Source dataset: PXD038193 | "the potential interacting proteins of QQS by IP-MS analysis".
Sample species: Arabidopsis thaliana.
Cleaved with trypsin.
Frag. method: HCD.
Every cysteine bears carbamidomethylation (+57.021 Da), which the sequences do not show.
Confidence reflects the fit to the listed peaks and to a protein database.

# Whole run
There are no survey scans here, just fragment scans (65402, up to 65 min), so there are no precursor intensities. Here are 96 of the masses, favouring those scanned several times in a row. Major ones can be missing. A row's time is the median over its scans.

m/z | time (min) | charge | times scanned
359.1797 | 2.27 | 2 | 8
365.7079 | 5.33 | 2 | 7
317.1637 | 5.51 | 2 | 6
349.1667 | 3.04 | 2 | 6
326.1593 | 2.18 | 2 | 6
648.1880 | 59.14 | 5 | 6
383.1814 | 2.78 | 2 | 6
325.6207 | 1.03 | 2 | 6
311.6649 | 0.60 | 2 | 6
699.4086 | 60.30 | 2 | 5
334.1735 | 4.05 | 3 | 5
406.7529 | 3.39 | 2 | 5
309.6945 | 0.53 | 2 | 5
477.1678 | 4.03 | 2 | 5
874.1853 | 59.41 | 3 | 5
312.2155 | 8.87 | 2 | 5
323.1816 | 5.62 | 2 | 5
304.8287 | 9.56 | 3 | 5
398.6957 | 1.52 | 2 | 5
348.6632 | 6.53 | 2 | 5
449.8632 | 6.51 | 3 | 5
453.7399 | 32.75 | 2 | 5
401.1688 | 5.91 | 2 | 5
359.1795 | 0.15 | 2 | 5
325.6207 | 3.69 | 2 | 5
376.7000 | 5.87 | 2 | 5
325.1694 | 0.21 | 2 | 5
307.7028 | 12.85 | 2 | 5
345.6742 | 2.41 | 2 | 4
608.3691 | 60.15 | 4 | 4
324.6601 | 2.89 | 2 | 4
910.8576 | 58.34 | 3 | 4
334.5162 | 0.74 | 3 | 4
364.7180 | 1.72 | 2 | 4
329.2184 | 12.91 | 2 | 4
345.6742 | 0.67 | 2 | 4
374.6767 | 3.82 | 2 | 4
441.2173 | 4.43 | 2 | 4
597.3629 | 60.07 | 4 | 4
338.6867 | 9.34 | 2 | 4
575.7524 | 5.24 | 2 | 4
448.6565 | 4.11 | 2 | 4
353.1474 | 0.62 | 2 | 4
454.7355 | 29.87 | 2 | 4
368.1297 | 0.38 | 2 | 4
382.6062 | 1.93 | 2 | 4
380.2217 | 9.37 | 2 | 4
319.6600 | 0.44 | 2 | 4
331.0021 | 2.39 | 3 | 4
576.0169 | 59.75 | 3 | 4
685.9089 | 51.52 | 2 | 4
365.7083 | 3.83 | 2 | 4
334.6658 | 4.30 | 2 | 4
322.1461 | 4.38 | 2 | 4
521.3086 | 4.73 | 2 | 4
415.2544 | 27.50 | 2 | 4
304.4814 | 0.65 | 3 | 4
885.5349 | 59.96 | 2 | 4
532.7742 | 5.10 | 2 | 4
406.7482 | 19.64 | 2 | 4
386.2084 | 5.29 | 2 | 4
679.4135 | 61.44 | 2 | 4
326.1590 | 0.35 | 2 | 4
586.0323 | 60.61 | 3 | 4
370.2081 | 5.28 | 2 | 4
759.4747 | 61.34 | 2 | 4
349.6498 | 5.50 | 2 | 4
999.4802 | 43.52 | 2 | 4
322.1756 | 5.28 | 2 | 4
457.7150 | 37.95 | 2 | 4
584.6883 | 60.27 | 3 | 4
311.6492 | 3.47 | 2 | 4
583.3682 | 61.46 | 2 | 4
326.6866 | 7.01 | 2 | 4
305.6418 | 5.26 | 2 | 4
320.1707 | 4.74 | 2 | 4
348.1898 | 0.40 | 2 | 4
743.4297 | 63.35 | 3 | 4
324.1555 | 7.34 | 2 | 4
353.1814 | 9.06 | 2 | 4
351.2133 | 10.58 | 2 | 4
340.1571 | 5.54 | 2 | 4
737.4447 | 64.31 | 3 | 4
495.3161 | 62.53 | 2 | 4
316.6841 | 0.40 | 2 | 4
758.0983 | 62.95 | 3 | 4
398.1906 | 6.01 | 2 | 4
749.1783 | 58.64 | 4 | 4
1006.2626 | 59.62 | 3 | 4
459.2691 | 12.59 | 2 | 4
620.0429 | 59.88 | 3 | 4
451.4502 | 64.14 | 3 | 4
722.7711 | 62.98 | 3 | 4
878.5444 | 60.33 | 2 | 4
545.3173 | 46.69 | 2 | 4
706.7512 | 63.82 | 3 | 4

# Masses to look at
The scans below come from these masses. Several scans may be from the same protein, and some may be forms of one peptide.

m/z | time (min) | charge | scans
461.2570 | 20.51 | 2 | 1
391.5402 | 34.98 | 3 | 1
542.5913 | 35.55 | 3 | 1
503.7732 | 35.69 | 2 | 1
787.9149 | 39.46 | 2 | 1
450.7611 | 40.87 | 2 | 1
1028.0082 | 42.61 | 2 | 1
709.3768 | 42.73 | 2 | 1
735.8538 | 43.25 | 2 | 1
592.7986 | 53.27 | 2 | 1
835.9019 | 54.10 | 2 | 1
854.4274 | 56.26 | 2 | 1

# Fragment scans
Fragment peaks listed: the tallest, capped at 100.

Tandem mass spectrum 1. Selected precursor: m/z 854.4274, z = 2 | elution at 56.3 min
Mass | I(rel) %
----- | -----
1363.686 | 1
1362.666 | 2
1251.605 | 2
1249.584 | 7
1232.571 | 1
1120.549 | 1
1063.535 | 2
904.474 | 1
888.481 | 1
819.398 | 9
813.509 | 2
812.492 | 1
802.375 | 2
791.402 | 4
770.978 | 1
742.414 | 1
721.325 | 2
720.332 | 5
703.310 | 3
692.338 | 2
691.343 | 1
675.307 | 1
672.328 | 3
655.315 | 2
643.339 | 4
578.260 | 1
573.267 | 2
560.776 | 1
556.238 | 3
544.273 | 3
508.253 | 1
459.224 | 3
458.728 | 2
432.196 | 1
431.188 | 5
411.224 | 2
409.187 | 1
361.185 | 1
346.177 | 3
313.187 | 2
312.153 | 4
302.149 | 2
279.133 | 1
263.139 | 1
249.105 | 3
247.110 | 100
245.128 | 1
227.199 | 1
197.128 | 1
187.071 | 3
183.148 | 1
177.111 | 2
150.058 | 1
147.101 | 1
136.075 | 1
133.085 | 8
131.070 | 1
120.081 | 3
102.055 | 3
Candidate: VPDVFNFPFGEIVPM
Reliability: very high, 99%
Fragment assignments: 247.110: y2, 819.398: b7, 1249.584: b11, 431.188: internal-PFGE, 720.332: internal-PDVFNF, 312.153: b3, 643.339: internal-PFGEIV, 791.402: a7, 544.273: internal-PFGEI, 187.071: internal-GE, 120.081: immonium F, 459.224: internal-PDVF, 346.177: y3, 672.328: b6, 102.055: immonium E, 802.375: b7-NH3, 411.224: b4, 1362.666: b12, 655.315: b6-NH3, 573.267: internal-PDVFN, 1063.535: b9, 302.149: internal-PFG, 1232.571: b11-NH3, 1120.549: b10, 197.128: b2, 245.128: internal-FP, 409.187: internal-FNF, 150.058: y1, 508.253: internal-VFNF, 361.185: internal-VFN

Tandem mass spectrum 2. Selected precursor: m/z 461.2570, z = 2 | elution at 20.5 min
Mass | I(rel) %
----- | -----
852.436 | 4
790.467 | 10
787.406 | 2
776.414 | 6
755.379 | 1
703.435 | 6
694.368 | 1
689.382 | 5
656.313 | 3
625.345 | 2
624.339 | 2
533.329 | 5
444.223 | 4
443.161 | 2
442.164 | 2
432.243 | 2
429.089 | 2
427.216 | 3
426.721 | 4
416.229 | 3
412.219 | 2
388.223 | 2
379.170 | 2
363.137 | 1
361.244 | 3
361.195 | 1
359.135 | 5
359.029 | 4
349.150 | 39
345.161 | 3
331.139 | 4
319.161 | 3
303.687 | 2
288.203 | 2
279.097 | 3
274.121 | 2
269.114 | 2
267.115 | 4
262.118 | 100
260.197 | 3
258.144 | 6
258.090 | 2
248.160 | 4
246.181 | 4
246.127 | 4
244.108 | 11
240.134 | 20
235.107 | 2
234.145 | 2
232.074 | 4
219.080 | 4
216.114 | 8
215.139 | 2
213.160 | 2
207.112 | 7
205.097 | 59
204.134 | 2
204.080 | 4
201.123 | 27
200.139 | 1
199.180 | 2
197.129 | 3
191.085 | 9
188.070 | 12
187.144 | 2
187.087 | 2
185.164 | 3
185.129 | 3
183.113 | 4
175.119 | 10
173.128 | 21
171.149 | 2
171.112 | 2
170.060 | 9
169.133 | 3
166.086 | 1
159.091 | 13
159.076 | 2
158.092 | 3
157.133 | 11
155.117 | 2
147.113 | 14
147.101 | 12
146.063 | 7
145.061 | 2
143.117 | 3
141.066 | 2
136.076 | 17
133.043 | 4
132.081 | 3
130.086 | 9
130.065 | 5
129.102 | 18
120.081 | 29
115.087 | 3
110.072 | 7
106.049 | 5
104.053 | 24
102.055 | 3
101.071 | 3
Candidate: MSGIATLTK
Reliability: high, 90%
Fragment assignments: 104.053: immonium M, 129.102: y1-H2O, 147.113: y1, 790.467: y8, 130.086: y1-NH3, 191.085: a2, 703.435: y7, 533.329: y5, 219.080: b2, 248.160: y2, 361.244: y3, 258.090: b3-H2O
Apparently also in the isolation window: ALCALPVTQHDR (3+), giving 175.119: y1, 185.129: b2, 345.161: b3, 656.313: y5, 755.379: y6, 852.436: y7

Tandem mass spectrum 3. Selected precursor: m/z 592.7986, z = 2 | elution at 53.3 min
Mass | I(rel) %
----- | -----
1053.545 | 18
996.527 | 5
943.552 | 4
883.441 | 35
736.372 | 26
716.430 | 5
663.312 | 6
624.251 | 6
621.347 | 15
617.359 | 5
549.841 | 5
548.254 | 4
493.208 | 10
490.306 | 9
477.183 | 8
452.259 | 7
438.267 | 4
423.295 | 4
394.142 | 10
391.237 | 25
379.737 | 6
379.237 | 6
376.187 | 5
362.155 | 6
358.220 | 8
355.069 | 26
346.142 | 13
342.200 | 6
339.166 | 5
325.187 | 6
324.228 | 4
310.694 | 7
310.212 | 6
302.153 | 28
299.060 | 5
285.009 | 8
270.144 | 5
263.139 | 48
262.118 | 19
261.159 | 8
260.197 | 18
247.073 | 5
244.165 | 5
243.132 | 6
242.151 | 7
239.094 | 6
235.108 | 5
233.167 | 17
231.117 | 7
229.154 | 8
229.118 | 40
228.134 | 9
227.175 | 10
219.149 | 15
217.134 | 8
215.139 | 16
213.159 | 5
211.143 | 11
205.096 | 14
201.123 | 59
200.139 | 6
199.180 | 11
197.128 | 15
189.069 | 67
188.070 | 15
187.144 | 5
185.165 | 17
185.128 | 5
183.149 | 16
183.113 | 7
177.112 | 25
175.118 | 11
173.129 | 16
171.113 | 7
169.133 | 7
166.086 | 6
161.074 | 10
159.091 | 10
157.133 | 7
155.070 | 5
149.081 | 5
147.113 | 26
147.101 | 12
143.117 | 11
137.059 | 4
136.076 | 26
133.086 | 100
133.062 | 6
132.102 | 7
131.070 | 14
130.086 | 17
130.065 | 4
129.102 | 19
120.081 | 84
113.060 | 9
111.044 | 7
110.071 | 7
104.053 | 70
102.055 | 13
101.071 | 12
Candidate: MGLFDMVMIK
Reliability: very high, 99%
Fragment assignments: 120.081: immonium F, 104.053: immonium M, 189.069: b2, 883.441: y7, 302.153: b3, 736.372: y6, 147.113: y1, 391.237: y3, 129.102: y1-H2O, 260.197: y2, 1053.545: y9, 130.086: y1-NH3, 621.347: y5, 346.142: internal-DMV, 493.208: internal-FDMV, 161.074: a2, 394.142: internal-FDM, 490.306: y4, 477.183: internal-DMVM, 362.155: internal-MVM, 996.527: y8, 376.187: internal-LFD

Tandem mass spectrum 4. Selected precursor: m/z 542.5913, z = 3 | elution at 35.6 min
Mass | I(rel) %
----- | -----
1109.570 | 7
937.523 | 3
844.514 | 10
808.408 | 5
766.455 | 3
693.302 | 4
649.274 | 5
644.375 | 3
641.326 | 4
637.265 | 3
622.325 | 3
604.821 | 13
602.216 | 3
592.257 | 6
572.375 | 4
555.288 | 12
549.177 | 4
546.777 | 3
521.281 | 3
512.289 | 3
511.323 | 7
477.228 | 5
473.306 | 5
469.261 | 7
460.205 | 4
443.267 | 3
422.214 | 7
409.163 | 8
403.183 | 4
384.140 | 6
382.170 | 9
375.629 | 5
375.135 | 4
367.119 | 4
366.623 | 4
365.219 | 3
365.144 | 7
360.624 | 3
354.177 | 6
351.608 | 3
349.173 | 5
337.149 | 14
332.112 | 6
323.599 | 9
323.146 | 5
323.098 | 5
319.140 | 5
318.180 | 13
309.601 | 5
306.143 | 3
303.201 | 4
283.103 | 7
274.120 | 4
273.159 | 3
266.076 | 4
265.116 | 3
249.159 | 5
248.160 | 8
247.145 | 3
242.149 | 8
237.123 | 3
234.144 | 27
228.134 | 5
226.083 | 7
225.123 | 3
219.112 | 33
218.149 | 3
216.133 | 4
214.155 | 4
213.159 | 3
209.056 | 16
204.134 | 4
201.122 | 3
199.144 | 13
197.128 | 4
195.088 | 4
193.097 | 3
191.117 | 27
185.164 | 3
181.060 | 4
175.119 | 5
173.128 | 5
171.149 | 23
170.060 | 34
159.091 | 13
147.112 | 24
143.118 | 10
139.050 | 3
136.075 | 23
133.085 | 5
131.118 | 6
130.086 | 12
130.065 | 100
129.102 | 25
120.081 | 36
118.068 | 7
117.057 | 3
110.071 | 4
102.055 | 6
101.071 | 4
Candidate: GHQVVEDGYEFFAK
Reliability: very high, 99%
Fragment assignments: 120.081: immonium F, 129.102: y1-H2O, 147.112: y1, 136.075: immonium Y, 130.086: y1-NH3, 422.214: b4, 102.055: immonium E, 323.146: b3, 195.088: b2, 101.071: immonium Q, 641.326: y5, 110.071: immonium H, 403.183: b8-NH3²⁺, 218.149: y2, 521.281: b5, 365.219: y3, 512.289: y4, 201.122: y2-NH3
Apparently also in the isolation window: AFVVVGDGNGHVGLGVK (3+), giving 219.112: b2, 303.201: y3, 318.180: b3, 473.306: y5, 572.375: y6, 766.455: y8, 937.523: y10, 1109.570: y12

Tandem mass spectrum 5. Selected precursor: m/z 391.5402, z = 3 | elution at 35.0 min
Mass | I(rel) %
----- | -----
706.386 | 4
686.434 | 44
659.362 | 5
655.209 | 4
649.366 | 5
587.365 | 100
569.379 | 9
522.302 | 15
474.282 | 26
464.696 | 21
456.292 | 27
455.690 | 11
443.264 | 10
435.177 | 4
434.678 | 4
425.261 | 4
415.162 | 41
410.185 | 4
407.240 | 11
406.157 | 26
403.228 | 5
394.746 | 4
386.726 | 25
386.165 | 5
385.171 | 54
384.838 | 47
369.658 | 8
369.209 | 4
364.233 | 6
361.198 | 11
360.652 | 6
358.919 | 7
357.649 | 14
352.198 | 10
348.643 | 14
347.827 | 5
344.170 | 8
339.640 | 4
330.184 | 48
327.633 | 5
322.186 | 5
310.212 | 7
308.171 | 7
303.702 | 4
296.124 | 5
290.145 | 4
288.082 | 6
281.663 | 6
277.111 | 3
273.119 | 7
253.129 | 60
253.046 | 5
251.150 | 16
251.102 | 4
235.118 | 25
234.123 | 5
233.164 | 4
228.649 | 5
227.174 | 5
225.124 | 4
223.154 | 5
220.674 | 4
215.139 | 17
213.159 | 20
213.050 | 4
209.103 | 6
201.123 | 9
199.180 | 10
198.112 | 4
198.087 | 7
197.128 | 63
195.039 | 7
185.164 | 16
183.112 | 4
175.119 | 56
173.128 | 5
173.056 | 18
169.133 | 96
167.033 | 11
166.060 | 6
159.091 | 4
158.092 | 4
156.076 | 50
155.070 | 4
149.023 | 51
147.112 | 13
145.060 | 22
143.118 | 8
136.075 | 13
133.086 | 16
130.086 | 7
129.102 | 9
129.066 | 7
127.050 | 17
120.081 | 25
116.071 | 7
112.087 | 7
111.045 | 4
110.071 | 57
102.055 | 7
Candidate: DGDLLHAVVPH
Reliability: very high, 99%
Fragment assignments: 253.129: y2, 110.071: immonium H, 156.076: y1, 330.184: y6²⁺, 235.118: y2-H2O, 386.726: y7²⁺, 145.060: a2, 173.056: b2, 522.302: y5, 407.240: internal-HAVV, 443.264: y8²⁺, 352.198: y3, 308.171: internal-HAV, 288.082: b3, 364.233: internal-LLH, 322.186: internal-LHA, 659.362: y6

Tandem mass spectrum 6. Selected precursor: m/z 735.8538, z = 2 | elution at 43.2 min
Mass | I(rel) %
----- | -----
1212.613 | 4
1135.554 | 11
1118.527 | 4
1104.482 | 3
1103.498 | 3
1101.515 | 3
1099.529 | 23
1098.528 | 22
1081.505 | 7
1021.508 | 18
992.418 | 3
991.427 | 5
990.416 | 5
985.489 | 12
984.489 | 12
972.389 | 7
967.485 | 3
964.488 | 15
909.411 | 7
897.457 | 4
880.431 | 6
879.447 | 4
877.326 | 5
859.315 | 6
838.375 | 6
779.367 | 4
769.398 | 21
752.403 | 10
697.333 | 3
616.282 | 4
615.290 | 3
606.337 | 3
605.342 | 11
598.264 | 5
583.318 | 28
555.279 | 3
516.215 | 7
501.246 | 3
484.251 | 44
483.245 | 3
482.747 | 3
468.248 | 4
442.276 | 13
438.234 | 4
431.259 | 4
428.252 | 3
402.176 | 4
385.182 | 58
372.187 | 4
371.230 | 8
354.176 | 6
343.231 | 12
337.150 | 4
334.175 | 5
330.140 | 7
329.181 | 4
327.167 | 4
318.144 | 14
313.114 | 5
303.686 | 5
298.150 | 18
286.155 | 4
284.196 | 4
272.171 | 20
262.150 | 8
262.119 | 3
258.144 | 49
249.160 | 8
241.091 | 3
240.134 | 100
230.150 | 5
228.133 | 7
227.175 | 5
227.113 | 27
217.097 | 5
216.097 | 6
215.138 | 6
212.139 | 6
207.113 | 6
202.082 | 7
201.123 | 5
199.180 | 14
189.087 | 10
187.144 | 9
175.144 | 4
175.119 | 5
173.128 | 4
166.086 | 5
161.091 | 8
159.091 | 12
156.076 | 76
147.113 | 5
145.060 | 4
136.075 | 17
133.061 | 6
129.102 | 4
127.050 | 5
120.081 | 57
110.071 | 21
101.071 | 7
Candidate: TSFNGPDFYGLPR
Reliability: very high, 99%
Fragment assignments: 120.081: immonium F, 272.171: y2, 1021.508: y9, 136.075: immonium Y, 964.488: y8, 318.144: b3-H2O, 442.276: y4, 1135.554: y10, 605.342: y5, 189.087: b2, 752.403: y6, 161.091: a2, 175.119: y1, 1118.527: y10-NH3, 483.245: y8²⁺ M+1, 482.747: y8²⁺

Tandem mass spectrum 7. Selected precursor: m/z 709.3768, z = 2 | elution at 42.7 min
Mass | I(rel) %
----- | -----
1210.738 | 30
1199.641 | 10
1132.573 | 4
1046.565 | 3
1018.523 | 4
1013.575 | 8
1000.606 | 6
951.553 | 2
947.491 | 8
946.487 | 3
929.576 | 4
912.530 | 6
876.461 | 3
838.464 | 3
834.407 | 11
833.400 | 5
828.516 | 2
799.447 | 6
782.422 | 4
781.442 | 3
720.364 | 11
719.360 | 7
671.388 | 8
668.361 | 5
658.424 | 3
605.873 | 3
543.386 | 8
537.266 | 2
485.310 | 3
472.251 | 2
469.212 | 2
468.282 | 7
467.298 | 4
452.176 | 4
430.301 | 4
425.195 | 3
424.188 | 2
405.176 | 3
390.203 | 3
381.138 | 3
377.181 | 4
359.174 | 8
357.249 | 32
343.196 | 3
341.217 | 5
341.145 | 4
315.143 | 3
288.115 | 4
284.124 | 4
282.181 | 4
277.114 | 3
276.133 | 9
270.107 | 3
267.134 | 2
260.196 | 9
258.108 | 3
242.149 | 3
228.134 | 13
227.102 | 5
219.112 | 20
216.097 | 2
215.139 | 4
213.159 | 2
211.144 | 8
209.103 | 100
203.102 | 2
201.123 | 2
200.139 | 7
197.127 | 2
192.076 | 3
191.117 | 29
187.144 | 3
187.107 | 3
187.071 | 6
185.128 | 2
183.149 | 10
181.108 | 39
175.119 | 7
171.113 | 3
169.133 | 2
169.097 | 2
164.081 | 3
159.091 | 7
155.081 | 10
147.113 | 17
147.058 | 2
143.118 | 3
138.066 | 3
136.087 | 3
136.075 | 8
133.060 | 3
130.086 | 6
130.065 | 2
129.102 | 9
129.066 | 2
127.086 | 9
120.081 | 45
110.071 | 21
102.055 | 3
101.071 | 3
Candidate: FAGETLQWQPLK
Reliability: very high, 99%
Fragment assignments: 120.081: immonium F, 357.249: y3, 191.117: a2, 219.112: b2, 147.113: y1, 1199.641: y10, 276.133: b3, 260.196: y2, 129.102: y1-H2O, 671.388: y5, 1013.575: y8, 468.282: y4-NH3, 159.091: immonium W, 799.447: y6, 130.086: y1-NH3, 912.530: y7, 467.298: y4-H2O, 782.422: y6-NH3, 377.181: a4, 405.176: b4, 101.071: immonium Q, 102.055: immonium E, 343.196: internal-TLQ, 485.310: y4, 258.108: internal-AGE

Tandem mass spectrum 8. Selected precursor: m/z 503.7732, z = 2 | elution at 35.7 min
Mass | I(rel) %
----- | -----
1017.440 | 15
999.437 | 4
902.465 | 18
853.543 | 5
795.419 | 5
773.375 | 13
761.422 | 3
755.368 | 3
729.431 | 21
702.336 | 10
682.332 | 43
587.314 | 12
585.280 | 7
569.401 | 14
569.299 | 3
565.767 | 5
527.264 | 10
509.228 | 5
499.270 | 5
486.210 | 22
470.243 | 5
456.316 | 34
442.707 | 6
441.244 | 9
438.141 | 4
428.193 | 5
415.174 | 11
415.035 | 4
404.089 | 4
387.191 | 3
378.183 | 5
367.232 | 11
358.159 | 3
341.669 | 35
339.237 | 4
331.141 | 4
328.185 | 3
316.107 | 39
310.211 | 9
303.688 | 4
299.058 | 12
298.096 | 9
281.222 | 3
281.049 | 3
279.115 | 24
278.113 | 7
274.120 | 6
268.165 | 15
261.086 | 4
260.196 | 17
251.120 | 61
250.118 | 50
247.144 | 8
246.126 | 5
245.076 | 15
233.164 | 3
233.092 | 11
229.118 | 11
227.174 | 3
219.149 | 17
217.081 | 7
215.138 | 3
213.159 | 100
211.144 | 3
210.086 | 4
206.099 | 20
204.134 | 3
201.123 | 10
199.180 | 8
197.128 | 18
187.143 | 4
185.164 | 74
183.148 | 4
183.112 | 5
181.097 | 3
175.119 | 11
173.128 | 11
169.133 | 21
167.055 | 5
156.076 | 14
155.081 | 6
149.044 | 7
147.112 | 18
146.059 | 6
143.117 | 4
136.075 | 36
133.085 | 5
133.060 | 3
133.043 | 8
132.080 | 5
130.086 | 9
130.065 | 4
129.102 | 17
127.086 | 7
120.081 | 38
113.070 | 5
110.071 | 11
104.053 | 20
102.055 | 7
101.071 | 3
Candidate: NYCLPVLK
Reliability: moderate, 65%
Fragment assignments: 250.118: a2, 136.075: immonium Y, 456.316: y4, 729.431: y6, 147.112: y1, 260.196: y2, 129.102: y1-H2O, 569.401: y5, 130.086: y1-NH3, 133.043: immonium C(cam), 278.113: b2, 261.086: b2-NH3, 438.141: b3

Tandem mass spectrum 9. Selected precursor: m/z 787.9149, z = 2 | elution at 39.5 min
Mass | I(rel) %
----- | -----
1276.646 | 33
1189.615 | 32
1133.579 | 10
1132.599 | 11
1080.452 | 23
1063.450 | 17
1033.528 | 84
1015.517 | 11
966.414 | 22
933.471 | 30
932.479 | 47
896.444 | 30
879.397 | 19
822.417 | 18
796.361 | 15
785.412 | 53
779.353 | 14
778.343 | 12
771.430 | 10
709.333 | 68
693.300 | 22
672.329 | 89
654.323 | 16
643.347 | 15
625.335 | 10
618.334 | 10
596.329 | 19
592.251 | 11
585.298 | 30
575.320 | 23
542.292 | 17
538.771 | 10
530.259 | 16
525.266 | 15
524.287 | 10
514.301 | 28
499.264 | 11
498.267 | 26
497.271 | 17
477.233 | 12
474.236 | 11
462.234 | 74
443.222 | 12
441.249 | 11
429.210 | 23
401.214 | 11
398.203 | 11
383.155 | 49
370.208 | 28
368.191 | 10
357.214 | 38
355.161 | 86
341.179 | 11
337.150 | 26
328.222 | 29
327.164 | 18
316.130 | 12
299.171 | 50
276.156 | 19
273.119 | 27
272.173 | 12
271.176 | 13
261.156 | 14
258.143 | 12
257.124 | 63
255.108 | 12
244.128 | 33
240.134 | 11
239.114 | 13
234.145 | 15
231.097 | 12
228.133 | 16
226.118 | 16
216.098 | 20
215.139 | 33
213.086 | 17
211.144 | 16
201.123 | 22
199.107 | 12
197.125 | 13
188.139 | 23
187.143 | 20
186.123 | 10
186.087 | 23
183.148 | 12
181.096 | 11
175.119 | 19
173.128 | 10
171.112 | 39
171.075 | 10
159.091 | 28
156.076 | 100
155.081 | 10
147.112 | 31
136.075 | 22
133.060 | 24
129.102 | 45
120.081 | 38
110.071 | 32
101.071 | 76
Candidate: IGQSGVTFISSGALTH
Reliability: very high, 99%
Fragment assignments: 156.076: y1, 672.329: y7, 1033.528: y10, 101.071: immonium Q, 257.124: y2, 785.412: y8, 299.171: b3, 932.479: y9, 171.112: b2, 120.081: immonium F, 1276.646: y13, 244.128: internal-SGV, 110.071: immonium H, 1189.615: y12, 585.298: y6, 370.208: y3, 273.119: internal-GQS, 498.267: y5, 216.098: internal-SGA, 542.292: b6, 226.118: internal-SGV-H2O, 654.323: y7-H2O, 525.266: b6-NH3, 271.176: a3, 239.114: y2-H2O, 255.108: internal-GQS-H2O, 258.143: internal-GVT, 443.222: b5, 1132.599: y11, 441.249: y4, 1015.517: y10-H2O, 240.134: internal-GVT-H2O, 524.287: b6-H2O, 368.191: b4-H2O, 625.335: b7-H2O

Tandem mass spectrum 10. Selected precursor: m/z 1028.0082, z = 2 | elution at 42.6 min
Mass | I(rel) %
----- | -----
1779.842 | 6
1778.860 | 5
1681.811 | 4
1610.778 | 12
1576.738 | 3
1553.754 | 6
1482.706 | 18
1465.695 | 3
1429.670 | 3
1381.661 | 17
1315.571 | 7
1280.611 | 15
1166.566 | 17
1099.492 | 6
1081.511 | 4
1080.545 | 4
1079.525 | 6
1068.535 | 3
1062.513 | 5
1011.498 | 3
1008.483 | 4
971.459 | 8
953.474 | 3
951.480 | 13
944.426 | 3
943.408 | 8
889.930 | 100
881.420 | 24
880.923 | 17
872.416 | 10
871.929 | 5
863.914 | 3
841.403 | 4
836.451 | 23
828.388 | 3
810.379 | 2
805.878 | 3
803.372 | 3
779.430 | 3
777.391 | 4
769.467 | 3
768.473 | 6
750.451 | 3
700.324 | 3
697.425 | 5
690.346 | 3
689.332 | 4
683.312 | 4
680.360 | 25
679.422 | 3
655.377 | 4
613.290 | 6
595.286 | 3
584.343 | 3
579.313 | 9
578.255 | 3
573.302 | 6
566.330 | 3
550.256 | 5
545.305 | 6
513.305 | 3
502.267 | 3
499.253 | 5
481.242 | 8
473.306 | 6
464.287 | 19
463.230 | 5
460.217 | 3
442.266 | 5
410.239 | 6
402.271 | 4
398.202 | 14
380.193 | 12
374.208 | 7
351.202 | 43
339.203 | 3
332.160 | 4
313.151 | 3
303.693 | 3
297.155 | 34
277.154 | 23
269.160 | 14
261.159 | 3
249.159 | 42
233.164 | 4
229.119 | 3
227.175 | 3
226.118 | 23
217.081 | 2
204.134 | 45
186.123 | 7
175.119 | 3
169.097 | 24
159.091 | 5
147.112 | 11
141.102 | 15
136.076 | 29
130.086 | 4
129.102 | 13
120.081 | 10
Candidate: LYPAGATTNSQDGVTDLFGK
Reliability: very high, 99%
Fragment assignments: 889.930: y18²⁺, 204.134: y2, 351.202: y3, 249.159: a2, 297.155: internal-PAGA, 136.076: immonium Y, 680.360: y6, 169.097: internal-PA, 881.420: y18-NH3²⁺, 836.451: y8, 277.154: b2, 226.118: internal-PAG, 464.287: y4, 1482.706: y14, 880.923: y18-H2O²⁺, 1381.661: y13, 1166.566: y11, 141.102: internal-PA-CO, 1280.611: y12, 398.202: internal-PAGAT, 951.480: y9, 129.102: y1-H2O, 1610.778: y16, 147.112: y1, 120.081: immonium F, 872.416: b9-NH3, 579.313: y5, 971.459: y19²⁺, 186.123: y2-H2O, 374.208: b3, 545.305: a6, 573.302: b6, 1553.754: y15, 1778.860: y18, 1062.513: y10-NH3, 499.253: internal-PAGATT, 1681.811: y17, 233.164: internal-LF-CO, 841.403: y17²⁺, 130.086: y1-NH3, 332.160: internal-YPA, 261.159: internal-LF, 805.878: y16²⁺, 502.267: b5, 779.430: y7, 229.119: internal-DL, 217.081: internal-TD

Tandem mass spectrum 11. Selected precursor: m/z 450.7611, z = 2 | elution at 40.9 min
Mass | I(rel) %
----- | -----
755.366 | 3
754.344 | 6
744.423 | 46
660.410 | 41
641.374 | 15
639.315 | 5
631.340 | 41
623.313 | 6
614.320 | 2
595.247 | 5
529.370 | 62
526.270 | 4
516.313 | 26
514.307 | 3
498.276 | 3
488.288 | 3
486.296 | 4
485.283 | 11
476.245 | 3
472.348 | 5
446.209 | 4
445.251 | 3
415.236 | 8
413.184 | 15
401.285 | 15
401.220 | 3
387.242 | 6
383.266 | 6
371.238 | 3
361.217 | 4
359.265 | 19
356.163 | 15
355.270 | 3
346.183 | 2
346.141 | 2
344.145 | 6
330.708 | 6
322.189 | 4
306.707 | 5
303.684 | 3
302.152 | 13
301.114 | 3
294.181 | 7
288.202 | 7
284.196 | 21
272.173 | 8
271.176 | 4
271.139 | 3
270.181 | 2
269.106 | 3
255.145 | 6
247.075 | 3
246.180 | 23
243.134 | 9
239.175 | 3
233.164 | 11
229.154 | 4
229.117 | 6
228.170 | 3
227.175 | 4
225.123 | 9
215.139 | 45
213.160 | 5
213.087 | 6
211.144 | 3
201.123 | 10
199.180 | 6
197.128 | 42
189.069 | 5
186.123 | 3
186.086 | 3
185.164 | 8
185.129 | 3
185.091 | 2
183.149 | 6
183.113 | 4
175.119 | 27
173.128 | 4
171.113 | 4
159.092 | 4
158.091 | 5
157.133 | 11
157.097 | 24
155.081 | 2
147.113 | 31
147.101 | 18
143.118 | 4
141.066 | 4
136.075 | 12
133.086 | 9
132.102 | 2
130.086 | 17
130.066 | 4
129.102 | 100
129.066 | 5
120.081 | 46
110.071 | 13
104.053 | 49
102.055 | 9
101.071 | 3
Candidate: GVLDDIIR
Reliability: high, 95%
Fragment assignments: 129.102: a2, 744.423: y6, 631.340: y5, 175.119: y1, 516.313: y4, 157.097: b2, 401.285: y3, 288.202: y2, 344.145: internal-LDD, 158.091: y1-NH3, 271.176: y2-NH3, 270.181: b3

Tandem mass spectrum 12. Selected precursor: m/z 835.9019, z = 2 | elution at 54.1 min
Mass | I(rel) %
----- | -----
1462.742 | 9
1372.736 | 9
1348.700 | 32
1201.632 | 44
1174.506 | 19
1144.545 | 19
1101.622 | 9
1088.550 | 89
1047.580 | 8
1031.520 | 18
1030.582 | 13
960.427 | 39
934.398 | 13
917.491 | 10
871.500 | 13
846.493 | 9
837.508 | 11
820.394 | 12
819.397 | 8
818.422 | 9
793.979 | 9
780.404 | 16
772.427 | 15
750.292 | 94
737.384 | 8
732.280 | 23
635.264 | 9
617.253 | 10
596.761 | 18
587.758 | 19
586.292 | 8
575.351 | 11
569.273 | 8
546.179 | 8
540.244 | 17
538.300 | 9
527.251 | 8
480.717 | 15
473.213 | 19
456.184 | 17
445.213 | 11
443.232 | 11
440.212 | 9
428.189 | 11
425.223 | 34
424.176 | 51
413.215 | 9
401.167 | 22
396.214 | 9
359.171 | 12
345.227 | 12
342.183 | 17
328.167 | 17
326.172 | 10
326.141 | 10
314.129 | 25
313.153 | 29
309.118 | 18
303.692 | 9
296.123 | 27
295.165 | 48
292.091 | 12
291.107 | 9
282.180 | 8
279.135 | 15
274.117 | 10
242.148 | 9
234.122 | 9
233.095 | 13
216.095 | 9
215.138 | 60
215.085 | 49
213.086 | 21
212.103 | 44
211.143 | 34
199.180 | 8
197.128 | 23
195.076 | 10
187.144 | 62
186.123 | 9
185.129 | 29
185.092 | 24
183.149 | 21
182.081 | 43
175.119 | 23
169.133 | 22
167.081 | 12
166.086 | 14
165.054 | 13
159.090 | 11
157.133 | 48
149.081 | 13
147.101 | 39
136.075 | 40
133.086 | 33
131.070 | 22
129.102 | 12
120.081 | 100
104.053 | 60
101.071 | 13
Candidate: ALPSESSFDPLMTLY
Reliability: high, 90%
Fragment assignments: 120.081: immonium F, 104.053: immonium M, 295.165: y2, 157.133: a2, 182.081: y1, 136.075: immonium Y, 185.129: b2, 401.167: internal-PSES, 1144.545: b11, 342.183: internal-PLM, 934.398: b9, 443.232: internal-PLMT, 326.172: internal-DPL, 396.214: y3, 635.264: internal-PSESSF, 737.384: y6, 819.397: b8, 282.180: b3, 527.251: y4

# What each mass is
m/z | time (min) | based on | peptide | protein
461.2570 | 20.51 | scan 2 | MSGIATLTK | QPT
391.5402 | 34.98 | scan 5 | DGDLLHAVVPH | PYR4
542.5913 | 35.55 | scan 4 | GHQVVEDGYEFFAK | TOPP8 (or a close relative)
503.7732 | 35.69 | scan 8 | NYCLPVLK (uncertain) | PYR4, if the peptide is right
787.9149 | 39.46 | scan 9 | IGQSGVTFISSGALTH | QPT
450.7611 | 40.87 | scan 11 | GVLDDIIR | TOPP8 (or a close relative)
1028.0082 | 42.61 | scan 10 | LYPAGATTNSQDGVTDLFGK | PYR4
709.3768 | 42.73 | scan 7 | FAGETLQWQPLK | PYR4
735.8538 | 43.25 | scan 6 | TSFNGPDFYGLPR | PYR4
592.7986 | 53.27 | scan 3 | MGLFDMVMIK | QPT
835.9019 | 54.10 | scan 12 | ALPSESSFDPLMTLY | PYR4
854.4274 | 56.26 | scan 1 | VPDVFNFPFGEIVPM | PYR4

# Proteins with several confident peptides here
- Scans 1, 5, 6, 7, 10 and 12: 6 peptides of Dihydroorotase, mitochondrial (PYR4, O04904). These scans cover residues 49-59, 93-107, 131-150, 325-337 and 351-377 of its 377 residues. Scan 8 may belong here too.
- Scans 2, 3 and 9: 3 peptides of Nicotinate-nucleotide pyrophosphorylase [carboxylating], chloroplastic (QPT, Q9ZU32). These scans cover residues 148-156, 195-204 and 307-322 of its 348 residues.
- Scans 4 and 11: 2 peptides of Serine/threonine-protein phosphatase PP1 isozyme 8 (TOPP8, O82734). These scans cover residues 12-19 and 249-262 of its 324 residues. Each could also come from a close relative.